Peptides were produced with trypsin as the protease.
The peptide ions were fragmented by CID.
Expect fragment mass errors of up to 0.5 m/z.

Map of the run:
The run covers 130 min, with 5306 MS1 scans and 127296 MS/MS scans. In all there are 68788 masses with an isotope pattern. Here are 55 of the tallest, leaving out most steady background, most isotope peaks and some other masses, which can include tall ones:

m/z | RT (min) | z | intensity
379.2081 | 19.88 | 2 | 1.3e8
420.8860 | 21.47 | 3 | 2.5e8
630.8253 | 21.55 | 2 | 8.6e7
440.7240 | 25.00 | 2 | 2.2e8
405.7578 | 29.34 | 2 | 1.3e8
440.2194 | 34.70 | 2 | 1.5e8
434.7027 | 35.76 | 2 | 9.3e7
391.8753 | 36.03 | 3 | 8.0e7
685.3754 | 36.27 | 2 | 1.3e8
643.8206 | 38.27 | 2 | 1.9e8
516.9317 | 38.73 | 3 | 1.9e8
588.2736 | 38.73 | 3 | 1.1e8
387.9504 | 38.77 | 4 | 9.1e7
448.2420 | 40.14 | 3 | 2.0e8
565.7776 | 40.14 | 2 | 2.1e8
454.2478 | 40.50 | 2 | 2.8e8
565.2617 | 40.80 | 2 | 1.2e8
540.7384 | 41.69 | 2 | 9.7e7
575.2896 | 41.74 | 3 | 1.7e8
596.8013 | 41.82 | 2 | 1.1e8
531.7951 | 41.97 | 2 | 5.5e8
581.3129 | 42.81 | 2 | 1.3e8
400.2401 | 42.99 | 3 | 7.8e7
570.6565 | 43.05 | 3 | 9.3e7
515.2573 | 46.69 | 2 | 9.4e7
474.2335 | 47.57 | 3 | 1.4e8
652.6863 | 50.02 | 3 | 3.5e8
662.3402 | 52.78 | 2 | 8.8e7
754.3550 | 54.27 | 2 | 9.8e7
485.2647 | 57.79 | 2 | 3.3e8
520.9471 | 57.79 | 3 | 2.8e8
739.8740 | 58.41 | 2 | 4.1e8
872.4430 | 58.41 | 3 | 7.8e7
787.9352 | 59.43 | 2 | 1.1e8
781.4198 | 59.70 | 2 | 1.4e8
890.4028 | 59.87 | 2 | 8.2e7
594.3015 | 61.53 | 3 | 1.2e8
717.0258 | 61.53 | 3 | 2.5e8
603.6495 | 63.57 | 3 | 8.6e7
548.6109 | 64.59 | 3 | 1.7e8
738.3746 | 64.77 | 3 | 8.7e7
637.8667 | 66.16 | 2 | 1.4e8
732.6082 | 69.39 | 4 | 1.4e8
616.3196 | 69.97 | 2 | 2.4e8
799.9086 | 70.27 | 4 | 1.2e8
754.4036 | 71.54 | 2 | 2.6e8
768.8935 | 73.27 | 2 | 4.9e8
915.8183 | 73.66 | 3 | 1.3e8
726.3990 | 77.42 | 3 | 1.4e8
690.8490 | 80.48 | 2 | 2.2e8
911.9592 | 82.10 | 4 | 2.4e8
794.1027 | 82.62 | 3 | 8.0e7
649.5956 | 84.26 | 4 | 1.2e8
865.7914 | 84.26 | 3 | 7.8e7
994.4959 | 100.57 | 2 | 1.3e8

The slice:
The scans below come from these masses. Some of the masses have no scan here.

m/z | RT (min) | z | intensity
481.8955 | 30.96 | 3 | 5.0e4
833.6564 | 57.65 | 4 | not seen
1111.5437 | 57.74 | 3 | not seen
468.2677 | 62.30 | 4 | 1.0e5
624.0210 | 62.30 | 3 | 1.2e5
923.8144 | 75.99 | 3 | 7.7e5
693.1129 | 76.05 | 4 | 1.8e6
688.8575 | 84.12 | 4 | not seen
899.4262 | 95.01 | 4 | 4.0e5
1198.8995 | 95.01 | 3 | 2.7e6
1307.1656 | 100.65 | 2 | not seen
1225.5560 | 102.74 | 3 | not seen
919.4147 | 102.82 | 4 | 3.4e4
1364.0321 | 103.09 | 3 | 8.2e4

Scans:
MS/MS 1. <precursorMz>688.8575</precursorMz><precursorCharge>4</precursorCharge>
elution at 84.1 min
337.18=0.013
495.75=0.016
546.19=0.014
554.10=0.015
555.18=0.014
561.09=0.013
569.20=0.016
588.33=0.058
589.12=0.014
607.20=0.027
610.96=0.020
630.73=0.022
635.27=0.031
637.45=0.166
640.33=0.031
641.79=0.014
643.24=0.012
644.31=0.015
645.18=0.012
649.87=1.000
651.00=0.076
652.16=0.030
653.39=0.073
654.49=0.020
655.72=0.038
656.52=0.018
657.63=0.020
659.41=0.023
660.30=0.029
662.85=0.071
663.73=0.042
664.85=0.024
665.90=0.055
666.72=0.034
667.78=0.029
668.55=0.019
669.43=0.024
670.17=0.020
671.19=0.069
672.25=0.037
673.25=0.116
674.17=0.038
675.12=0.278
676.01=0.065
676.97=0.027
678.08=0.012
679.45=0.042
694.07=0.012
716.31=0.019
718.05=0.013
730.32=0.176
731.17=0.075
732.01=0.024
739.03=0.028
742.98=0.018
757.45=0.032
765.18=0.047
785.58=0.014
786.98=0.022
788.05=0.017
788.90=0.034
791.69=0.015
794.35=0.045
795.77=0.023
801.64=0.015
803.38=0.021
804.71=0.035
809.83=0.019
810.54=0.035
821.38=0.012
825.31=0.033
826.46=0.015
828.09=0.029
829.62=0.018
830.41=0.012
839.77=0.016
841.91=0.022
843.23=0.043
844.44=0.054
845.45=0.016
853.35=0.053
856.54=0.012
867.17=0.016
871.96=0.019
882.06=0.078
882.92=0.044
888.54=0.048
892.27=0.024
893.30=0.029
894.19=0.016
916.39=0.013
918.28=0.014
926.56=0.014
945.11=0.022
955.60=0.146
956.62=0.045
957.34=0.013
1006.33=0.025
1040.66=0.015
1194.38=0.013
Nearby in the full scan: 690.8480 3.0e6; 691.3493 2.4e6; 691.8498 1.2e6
Fragment annotation: 675.12 (b18+++); 730.32 (y7); 637.45 (b17+++); 955.60 (b17++); 673.25 (y6); 731.17 (y7 isotope); 674.17 (y6 isotope); 893.30 (b8); 1006.33 (b9); 894.19 (b8 isotope)
Likeliest peptide: (-17.03)-QHEITDGEITSKPMVLFLGPWSVGK
Conf.: very strong, 99%

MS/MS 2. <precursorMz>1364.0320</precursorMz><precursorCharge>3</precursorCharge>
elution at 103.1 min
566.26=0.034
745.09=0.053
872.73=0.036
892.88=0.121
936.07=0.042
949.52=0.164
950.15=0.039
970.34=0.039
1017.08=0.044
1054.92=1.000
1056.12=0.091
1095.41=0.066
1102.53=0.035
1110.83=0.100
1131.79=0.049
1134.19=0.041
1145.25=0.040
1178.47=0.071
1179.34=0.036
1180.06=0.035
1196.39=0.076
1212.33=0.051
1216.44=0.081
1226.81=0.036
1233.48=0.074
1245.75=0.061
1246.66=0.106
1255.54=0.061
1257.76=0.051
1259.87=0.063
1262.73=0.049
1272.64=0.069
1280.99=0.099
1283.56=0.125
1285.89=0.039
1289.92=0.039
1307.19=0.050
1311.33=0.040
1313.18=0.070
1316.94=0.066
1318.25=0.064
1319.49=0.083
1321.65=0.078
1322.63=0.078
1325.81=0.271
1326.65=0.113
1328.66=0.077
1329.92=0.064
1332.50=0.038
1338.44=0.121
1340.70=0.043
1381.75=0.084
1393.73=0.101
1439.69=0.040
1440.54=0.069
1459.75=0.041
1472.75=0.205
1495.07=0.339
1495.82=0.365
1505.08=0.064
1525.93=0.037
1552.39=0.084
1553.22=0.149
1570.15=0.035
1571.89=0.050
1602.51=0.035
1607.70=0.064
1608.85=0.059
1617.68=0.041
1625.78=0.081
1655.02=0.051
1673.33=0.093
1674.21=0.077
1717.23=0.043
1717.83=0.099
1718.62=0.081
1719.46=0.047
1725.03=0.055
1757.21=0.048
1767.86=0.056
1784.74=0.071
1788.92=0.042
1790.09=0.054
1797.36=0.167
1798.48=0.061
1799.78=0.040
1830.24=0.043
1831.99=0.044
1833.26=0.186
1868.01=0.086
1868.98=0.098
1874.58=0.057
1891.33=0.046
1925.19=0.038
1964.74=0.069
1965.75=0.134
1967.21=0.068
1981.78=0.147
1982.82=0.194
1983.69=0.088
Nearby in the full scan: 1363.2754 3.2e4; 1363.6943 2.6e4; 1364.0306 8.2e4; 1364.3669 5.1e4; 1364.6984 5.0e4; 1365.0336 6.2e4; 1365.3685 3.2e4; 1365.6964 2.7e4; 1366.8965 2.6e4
Fragment annotation: 1054.92 (y17++); 1495.07 (y26++); 1325.81 (y23++); 1982.82 (b19 isotope); 1797.36 (y31++); 949.52 (y15++); 1981.78 (b19); 1283.56 (y34+++ or a12); 892.88 (y14++); 1246.66 (y21++); 1673.33 (y29++); 1868.01 (y33++); 1552.39 (y27++); 1784.74 (y14); 1767.86 (y14-NH3); 1439.69 (b13)
Likeliest peptide: LQIAAC(+57.02)SNQDPLQGTTGLIPLLGIDVWEHAYYLQYK as its M+1 isotope
Conf.: weak, 50%
Runners-up: LQIAAC(+57.02)SN(+0.98)QDPLQGTTGLIPLLGIDVWEHAYYLQYK (very weak, 15%); LQIAAC(+57.02)SNQ(+0.98)DPLQGTTGLIPLLGIDVWEHAYYLQYK (very weak, 15%); LQ(+0.98)IAAC(+57.02)SNQDPLQGTTGLIPLLGIDVWEHAYYLQYK (very weak, 5%); something else (very weak, 15%)

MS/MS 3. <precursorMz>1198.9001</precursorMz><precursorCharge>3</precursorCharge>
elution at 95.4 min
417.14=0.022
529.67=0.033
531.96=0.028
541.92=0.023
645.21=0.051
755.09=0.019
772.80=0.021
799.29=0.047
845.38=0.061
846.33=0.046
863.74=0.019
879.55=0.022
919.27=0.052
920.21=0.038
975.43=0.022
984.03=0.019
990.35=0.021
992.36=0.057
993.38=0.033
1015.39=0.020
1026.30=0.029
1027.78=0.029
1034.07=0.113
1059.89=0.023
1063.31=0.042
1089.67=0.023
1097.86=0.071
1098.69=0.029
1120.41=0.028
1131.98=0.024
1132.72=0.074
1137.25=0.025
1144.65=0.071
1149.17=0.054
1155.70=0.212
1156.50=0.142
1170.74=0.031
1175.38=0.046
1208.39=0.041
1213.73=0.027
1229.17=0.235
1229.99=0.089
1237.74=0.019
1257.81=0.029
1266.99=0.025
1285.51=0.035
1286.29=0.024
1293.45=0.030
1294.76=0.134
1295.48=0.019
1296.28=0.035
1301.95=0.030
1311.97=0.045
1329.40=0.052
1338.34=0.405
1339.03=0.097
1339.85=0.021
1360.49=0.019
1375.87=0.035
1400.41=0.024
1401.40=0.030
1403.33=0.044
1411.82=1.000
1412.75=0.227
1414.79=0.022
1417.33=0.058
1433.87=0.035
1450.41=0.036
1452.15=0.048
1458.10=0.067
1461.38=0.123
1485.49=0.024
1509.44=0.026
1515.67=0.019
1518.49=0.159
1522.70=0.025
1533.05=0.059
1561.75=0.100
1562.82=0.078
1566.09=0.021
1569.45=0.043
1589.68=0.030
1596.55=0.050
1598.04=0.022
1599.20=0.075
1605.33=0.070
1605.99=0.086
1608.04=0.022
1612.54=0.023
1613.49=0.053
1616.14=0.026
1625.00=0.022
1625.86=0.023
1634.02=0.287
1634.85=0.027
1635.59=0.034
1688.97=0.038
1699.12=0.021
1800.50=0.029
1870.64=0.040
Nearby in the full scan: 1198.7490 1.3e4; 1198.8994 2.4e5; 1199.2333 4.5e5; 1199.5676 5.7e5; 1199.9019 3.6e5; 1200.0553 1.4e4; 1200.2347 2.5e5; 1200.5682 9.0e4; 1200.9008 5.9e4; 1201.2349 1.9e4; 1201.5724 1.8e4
Fragment annotation: 1411.82 (y23++); 1338.34 (y22++); 1634.02 (y28++); 1229.17 (y20++); 1155.70 (y19++); 1518.49 (y25++); 1294.76 (y21++); 1461.38 (y24++); 1034.07 (y17++); 1561.75 (y26++); 1605.33 (y27++); 845.38 (y7); 645.21 (y5); 1375.87 (b25++); 1285.51 (b13); 417.14 (y3); 879.55 (b17++)
Likeliest peptide: AGAEGSSNVFSMFDQTQIQEFKEAFTVIDQNR
Conf.: very strong, 99%

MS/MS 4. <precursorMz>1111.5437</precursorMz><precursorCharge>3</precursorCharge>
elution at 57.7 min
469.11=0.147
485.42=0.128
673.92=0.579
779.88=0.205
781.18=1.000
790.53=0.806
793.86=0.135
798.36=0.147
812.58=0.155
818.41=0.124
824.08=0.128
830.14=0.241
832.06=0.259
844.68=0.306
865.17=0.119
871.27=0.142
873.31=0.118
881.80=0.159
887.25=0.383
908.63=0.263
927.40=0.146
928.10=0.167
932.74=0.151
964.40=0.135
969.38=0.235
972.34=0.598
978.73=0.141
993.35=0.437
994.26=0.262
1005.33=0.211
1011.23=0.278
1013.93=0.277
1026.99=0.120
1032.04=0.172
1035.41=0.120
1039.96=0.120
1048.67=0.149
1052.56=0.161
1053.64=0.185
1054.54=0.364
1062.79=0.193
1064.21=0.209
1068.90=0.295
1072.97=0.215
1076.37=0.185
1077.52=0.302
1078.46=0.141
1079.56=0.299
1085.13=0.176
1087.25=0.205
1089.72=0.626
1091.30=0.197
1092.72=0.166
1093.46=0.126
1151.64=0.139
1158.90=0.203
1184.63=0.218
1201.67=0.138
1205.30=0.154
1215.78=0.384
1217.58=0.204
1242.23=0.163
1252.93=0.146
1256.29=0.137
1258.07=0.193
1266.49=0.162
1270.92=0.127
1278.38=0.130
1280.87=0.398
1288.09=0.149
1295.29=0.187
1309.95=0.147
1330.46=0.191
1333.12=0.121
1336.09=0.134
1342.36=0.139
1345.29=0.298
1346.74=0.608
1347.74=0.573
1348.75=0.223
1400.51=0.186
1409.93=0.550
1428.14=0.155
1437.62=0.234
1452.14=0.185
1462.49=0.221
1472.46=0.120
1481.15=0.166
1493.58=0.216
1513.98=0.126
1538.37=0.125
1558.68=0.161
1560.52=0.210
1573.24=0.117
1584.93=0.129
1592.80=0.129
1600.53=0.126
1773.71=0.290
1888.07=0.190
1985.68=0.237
Fragment annotation: 1089.72 (b19-H2O++); 1409.93 (y23++); 993.35 (b17++); 1280.87 (y21++); 887.25 (b15++); 844.68 (y14++); 1345.29 (y22++); 1773.71 (b15); 908.63 (y15++); 1985.68 (b17); 1087.25 (y18++); 1288.09 (b22++); 1151.64 (y19++); 1538.37 (y25++)
Likeliest peptide: AGEQEEEEEEVEEKKPDPLHQ(+0.98)LVLHFSR
Conf.: weak, 55%
Runners-up: AGEQEEEEEEVEEKKPDPLHQLVLHFSR as its M+1 isotope (very weak, 15%); something else (very weak, 30%)

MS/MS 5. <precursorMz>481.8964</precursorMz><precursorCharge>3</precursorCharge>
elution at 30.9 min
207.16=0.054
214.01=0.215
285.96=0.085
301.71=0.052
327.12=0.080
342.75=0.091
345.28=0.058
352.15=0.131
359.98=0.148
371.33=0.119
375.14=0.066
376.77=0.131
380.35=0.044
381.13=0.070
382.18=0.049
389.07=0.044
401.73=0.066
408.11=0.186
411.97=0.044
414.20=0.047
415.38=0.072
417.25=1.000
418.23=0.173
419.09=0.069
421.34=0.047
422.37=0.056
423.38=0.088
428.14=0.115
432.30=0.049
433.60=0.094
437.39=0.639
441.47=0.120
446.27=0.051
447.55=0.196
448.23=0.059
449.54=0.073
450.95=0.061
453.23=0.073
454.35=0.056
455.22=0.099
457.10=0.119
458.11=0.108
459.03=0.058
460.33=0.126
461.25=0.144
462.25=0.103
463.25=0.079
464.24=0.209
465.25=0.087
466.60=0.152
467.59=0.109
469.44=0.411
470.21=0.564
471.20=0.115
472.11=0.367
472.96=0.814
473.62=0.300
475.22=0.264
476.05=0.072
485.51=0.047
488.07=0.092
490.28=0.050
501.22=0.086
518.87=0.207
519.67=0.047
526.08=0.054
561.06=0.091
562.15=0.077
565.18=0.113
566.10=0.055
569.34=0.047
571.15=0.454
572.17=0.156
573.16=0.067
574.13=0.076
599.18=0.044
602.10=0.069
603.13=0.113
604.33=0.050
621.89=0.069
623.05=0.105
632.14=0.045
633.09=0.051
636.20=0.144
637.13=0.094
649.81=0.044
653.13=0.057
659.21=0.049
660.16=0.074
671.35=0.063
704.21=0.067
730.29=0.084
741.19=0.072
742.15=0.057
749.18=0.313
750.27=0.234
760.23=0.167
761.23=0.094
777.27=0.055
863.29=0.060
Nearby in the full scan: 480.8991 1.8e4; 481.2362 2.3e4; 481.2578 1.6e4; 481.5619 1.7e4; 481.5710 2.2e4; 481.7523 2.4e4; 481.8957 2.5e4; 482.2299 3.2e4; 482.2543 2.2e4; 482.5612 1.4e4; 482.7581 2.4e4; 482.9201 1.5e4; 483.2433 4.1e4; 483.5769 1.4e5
Fragment annotation: 437.39 (b9++); 571.15 (y4); 464.24 (y8++); 518.87 (b10++); 408.11 (y3); 760.23 (b8); 572.17 (y4 isotope); 352.15 (b7++); 371.33 (y6++); 428.14 (b4-H2O or b9-H2O++); 565.18 (y10++); 761.23 (b8 isotope); 741.19 (y6); 446.27 (b4); 632.14 (b6)
Likeliest peptide: RASMADAGLYTC(+57.02)K
Conf.: very strong, 99%

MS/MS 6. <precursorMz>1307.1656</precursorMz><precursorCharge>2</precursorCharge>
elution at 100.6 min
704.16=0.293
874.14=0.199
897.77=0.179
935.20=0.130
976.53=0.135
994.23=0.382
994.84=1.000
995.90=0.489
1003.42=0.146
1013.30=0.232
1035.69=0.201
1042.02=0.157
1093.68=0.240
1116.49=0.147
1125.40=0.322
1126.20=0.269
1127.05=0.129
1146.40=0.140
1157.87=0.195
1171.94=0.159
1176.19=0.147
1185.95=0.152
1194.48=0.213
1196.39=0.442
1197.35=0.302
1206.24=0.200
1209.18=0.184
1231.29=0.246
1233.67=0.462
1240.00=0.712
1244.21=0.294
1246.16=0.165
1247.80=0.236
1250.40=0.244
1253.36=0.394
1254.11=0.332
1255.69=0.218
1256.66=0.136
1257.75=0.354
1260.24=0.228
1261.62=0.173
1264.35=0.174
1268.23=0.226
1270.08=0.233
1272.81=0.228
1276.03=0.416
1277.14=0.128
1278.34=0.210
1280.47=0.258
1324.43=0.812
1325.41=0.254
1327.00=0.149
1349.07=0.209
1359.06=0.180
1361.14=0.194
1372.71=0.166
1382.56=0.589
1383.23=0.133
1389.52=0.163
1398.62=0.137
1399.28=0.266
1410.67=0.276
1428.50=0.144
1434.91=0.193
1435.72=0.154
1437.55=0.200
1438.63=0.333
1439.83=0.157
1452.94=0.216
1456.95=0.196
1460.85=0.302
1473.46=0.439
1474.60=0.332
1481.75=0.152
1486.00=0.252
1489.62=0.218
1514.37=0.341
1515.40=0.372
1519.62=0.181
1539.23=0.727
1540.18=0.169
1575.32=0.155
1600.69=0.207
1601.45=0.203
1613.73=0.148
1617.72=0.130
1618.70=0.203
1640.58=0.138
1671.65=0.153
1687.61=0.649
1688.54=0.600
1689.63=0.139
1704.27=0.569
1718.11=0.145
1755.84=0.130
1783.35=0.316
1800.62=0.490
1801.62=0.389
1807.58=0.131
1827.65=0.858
Fragment annotation: 1324.43 (y11); 1687.61 (y14); 1688.54 (y14 isotope); 1800.62 (y15); 1196.39 (y10); 1801.62 (y15 isotope); 1125.40 (y9); 1197.35 (y10 isotope); 704.16 (y6); 1325.41 (y11 isotope); 1600.69 (y13); 1437.55 (y12); 1261.62 (a12)
Likeliest peptide: LLSIASEVLSYLQAYEEASHYAR
Conf.: very strong, 99%

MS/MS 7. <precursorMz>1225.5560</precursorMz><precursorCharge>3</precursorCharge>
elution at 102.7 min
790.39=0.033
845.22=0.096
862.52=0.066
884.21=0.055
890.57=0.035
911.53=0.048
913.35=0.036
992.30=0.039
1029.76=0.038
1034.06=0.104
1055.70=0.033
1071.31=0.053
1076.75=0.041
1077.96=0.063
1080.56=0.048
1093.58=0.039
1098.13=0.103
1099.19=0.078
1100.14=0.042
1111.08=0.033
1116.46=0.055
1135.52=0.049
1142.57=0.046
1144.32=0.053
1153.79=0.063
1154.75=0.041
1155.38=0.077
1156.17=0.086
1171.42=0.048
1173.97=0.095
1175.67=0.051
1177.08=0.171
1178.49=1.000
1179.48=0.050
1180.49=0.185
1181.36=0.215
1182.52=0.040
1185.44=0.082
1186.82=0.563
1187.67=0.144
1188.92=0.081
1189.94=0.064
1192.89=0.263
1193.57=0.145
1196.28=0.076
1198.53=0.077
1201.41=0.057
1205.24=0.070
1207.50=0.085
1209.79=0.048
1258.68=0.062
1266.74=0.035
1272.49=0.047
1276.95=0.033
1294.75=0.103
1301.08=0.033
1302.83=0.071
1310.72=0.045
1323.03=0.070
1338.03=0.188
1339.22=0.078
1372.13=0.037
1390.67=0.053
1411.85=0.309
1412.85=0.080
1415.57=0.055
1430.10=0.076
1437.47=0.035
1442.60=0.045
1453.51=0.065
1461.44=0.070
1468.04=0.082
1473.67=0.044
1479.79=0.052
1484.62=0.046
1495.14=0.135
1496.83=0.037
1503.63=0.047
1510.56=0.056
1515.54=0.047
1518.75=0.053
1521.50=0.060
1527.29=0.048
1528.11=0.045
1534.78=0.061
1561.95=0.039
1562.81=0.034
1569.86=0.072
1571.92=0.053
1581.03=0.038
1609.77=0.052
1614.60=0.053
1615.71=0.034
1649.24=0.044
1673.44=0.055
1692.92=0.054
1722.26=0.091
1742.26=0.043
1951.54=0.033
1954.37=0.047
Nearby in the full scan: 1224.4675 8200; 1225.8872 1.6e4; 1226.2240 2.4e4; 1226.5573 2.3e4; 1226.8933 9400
Against scan 3, this peptide measures about 79.97 Da heavier. Shared peaks include scan 3's y17++, y21++, y23++, y24++ and y26++.
Fragment annotation: 1411.85 (y23++); 1192.89 (y10); 1034.06 (y17++); 1294.75 (y21++); 1098.13 (y18++); 1468.04 (y12); 1461.44 (y24++); 1561.95 (y26++); 1581.03 (b29-H3PO4++)
Likeliest peptide: AGAEGS(+79.97)SNVFSMFDQTQIQEFKEAFTVIDQNR
Conf.: weak, 55%
Runners-up: AGAEGSS(+79.97)NVFSMFDQTQIQEFKEAFTVIDQNR (very weak, 35%)

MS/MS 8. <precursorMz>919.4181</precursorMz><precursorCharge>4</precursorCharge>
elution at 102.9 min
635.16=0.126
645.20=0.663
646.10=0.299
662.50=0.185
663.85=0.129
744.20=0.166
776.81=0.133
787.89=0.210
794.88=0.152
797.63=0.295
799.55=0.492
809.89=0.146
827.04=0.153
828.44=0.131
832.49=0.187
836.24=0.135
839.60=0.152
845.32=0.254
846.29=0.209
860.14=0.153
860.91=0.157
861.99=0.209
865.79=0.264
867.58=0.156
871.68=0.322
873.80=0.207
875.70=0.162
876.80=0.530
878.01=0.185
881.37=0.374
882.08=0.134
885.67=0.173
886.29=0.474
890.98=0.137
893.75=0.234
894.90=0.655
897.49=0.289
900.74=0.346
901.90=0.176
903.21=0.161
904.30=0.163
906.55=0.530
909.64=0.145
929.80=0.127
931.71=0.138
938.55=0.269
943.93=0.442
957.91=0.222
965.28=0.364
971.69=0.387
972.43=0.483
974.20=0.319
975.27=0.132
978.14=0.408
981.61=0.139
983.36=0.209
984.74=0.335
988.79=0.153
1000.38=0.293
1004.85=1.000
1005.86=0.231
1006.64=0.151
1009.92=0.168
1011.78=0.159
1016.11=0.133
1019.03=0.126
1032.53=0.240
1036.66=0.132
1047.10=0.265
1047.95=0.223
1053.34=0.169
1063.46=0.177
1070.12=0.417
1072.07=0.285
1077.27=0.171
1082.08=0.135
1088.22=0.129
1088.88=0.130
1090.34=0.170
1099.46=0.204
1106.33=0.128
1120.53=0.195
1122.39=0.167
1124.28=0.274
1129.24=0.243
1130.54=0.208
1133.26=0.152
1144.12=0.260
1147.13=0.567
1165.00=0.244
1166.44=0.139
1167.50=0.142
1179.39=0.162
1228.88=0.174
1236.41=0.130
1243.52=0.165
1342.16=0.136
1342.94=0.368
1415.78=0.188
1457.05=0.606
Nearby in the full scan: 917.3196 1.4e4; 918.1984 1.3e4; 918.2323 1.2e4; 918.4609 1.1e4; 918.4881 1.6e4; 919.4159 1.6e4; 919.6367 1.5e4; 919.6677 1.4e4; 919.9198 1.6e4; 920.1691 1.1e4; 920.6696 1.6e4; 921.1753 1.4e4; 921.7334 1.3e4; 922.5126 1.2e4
Fragment annotation: none
Likeliest peptide: not identified

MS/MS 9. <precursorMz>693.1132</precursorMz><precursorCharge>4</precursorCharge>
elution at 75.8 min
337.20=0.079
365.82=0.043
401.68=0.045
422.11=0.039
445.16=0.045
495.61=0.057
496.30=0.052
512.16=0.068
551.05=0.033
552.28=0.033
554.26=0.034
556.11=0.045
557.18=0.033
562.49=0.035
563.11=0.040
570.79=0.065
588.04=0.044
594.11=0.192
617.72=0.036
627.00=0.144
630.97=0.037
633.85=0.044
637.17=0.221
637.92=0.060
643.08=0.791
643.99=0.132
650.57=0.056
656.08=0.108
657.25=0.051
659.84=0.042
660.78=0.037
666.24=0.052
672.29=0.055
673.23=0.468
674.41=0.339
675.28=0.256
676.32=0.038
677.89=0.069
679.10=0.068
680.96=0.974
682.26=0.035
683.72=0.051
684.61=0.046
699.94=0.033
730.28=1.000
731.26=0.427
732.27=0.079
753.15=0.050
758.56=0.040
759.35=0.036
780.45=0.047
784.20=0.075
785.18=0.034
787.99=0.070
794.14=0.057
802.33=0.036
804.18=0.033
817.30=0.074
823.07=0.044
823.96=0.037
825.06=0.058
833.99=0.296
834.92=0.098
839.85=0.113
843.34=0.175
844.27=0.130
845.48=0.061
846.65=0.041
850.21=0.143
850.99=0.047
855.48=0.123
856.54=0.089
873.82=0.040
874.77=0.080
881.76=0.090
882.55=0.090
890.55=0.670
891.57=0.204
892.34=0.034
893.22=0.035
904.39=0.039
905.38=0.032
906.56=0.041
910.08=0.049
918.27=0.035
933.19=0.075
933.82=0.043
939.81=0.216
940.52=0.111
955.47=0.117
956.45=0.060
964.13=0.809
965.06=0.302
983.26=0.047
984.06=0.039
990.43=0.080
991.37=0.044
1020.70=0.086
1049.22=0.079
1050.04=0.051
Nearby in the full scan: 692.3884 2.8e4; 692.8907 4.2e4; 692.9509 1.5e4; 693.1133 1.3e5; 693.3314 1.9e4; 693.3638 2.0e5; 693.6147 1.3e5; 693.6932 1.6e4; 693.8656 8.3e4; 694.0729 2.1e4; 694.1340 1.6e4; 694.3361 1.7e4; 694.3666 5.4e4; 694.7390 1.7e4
Relative to scan 1, the neutral mass is about 17.02 Da heavier. The peaks in common include scan 1's y6 and y7. Moved by the same mass, divided by the ion's charge: that scan's b17++ to 964.13, b17+++ to 643.08, b18+++ to 680.96.
Fragment annotation: 730.28 (y7); 680.96 (b18+++); 964.13 (b17++); 643.08 (b17+++); 890.55 (b16++); 673.23 (y6); 731.26 (y7 isotope); 833.99 (b15++); 594.11 (b16+++); 843.34 (y8); 955.47 (b17-NH3++ or b17-H2O++); 1020.70 (b18++); 990.43 (y9); 991.37 (y9 isotope)
Likeliest peptide: QHEITDGEITSKPMVLFLGPWSVGK
Conf.: very strong, 99%

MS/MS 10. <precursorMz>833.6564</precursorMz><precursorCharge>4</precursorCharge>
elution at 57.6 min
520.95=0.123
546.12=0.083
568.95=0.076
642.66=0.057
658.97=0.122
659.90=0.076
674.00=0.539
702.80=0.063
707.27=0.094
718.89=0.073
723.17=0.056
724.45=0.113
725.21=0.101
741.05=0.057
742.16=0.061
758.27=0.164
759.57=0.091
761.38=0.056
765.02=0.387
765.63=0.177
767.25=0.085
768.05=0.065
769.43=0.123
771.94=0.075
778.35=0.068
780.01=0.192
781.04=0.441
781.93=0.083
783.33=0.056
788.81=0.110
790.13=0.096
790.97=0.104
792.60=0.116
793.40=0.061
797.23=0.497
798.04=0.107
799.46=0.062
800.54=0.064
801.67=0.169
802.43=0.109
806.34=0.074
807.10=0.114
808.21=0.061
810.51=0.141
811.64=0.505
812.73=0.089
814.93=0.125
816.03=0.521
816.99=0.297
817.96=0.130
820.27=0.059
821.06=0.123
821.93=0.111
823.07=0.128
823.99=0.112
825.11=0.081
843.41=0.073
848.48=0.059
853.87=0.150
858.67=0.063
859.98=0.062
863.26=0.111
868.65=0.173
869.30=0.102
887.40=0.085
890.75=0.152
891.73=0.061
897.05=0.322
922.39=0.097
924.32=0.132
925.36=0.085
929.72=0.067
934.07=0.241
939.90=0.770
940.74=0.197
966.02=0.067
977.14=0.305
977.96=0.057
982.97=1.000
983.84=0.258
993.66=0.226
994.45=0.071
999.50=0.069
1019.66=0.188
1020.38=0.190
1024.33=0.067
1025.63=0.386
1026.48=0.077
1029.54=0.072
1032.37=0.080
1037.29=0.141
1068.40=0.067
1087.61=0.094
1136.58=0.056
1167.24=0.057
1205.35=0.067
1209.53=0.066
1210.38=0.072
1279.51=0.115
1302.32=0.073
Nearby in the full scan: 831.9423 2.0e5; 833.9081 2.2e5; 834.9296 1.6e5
Fragment annotation: 982.97 (y24+++); 939.90 (y23+++); 674.00 (y11++); 1025.63 (y25+++); 897.05 (y22+++); 993.66 (b17++); 758.27 (y6); 1037.29 (y17++); 887.40 (b15++); 546.12 (y4); 999.50 (y8); 1167.24 (b20++); 1136.58 (y9)
Likeliest peptide: AGEQEEEEEEVEEKKPDPLHQLVLHFSR
Conf.: very strong, 99%

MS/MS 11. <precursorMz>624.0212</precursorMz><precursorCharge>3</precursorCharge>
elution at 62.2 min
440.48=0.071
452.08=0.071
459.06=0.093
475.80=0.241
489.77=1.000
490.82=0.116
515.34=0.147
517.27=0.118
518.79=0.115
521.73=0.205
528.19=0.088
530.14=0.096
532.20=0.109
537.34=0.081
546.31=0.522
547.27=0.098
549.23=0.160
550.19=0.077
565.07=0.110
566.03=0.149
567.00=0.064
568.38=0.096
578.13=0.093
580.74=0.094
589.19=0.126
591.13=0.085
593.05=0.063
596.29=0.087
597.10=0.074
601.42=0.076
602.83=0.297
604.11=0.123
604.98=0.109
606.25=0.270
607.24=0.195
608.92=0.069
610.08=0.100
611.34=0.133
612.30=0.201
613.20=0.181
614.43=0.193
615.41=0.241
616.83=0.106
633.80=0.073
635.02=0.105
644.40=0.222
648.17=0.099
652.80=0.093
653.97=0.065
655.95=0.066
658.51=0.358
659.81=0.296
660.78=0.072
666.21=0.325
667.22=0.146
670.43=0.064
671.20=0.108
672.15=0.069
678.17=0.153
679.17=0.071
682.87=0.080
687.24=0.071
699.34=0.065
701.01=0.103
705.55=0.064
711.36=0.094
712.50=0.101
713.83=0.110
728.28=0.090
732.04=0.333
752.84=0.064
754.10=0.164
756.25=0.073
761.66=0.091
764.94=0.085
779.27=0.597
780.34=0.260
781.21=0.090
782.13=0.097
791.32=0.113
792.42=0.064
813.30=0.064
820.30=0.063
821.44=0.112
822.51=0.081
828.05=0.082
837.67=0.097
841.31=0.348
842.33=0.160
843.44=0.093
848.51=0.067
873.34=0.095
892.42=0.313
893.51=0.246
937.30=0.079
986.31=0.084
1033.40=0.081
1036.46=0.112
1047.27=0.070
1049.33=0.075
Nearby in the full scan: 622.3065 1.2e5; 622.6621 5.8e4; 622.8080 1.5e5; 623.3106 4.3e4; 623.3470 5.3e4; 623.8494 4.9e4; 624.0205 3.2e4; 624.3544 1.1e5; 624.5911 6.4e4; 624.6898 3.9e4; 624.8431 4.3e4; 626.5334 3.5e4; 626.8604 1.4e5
Fragment annotation: 489.77 (b8++); 779.27 (y6); 546.31 (b9++); 841.31 (b7); 666.21 (y5); 892.42 (y7); 602.83 (b10++); 780.34 (y6 isotope); 842.33 (b7 isotope); 515.34 (y8++); 667.22 (y5 isotope); 791.32 (b13++); 565.07 (y4); 728.28 (b6); 452.08 (y3)
Likeliest peptide: RQLLNCLHIITLYNR
Conf.: very strong, 99%

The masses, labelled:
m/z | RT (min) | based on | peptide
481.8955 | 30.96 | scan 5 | RASMADAGLYTC(+57.02)K
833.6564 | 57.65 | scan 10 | AGEQEEEEEEVEEKKPDPLHQLVLHFSR
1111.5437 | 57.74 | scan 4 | AGEQEEEEEEVEEKKPDPLHQ(+0.98)LVLHFSR (uncertain)
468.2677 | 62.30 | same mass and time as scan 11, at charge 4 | RQLLNCLHIITLYNR
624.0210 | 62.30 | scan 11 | RQLLNCLHIITLYNR
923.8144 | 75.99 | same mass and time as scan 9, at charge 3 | QHEITDGEITSKPMVLFLGPWSVGK
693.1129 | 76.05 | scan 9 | QHEITDGEITSKPMVLFLGPWSVGK
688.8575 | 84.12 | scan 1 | (-17.03)-QHEITDGEITSKPMVLFLGPWSVGK
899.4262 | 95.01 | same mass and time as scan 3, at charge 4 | AGAEGSSNVFSMFDQTQIQEFKEAFTVIDQNR
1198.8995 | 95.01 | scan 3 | AGAEGSSNVFSMFDQTQIQEFKEAFTVIDQNR
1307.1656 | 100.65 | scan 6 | LLSIASEVLSYLQAYEEASHYAR
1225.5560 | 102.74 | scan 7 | AGAEGS(+79.97)SNVFSMFDQTQIQEFKEAFTVIDQNR (site uncertain)
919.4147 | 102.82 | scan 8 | no label
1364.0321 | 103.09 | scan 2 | LQIAAC(+57.02)SNQDPLQGTTGLIPLLGIDVWEHAYYLQYK as its M+1 isotope (modification uncertain)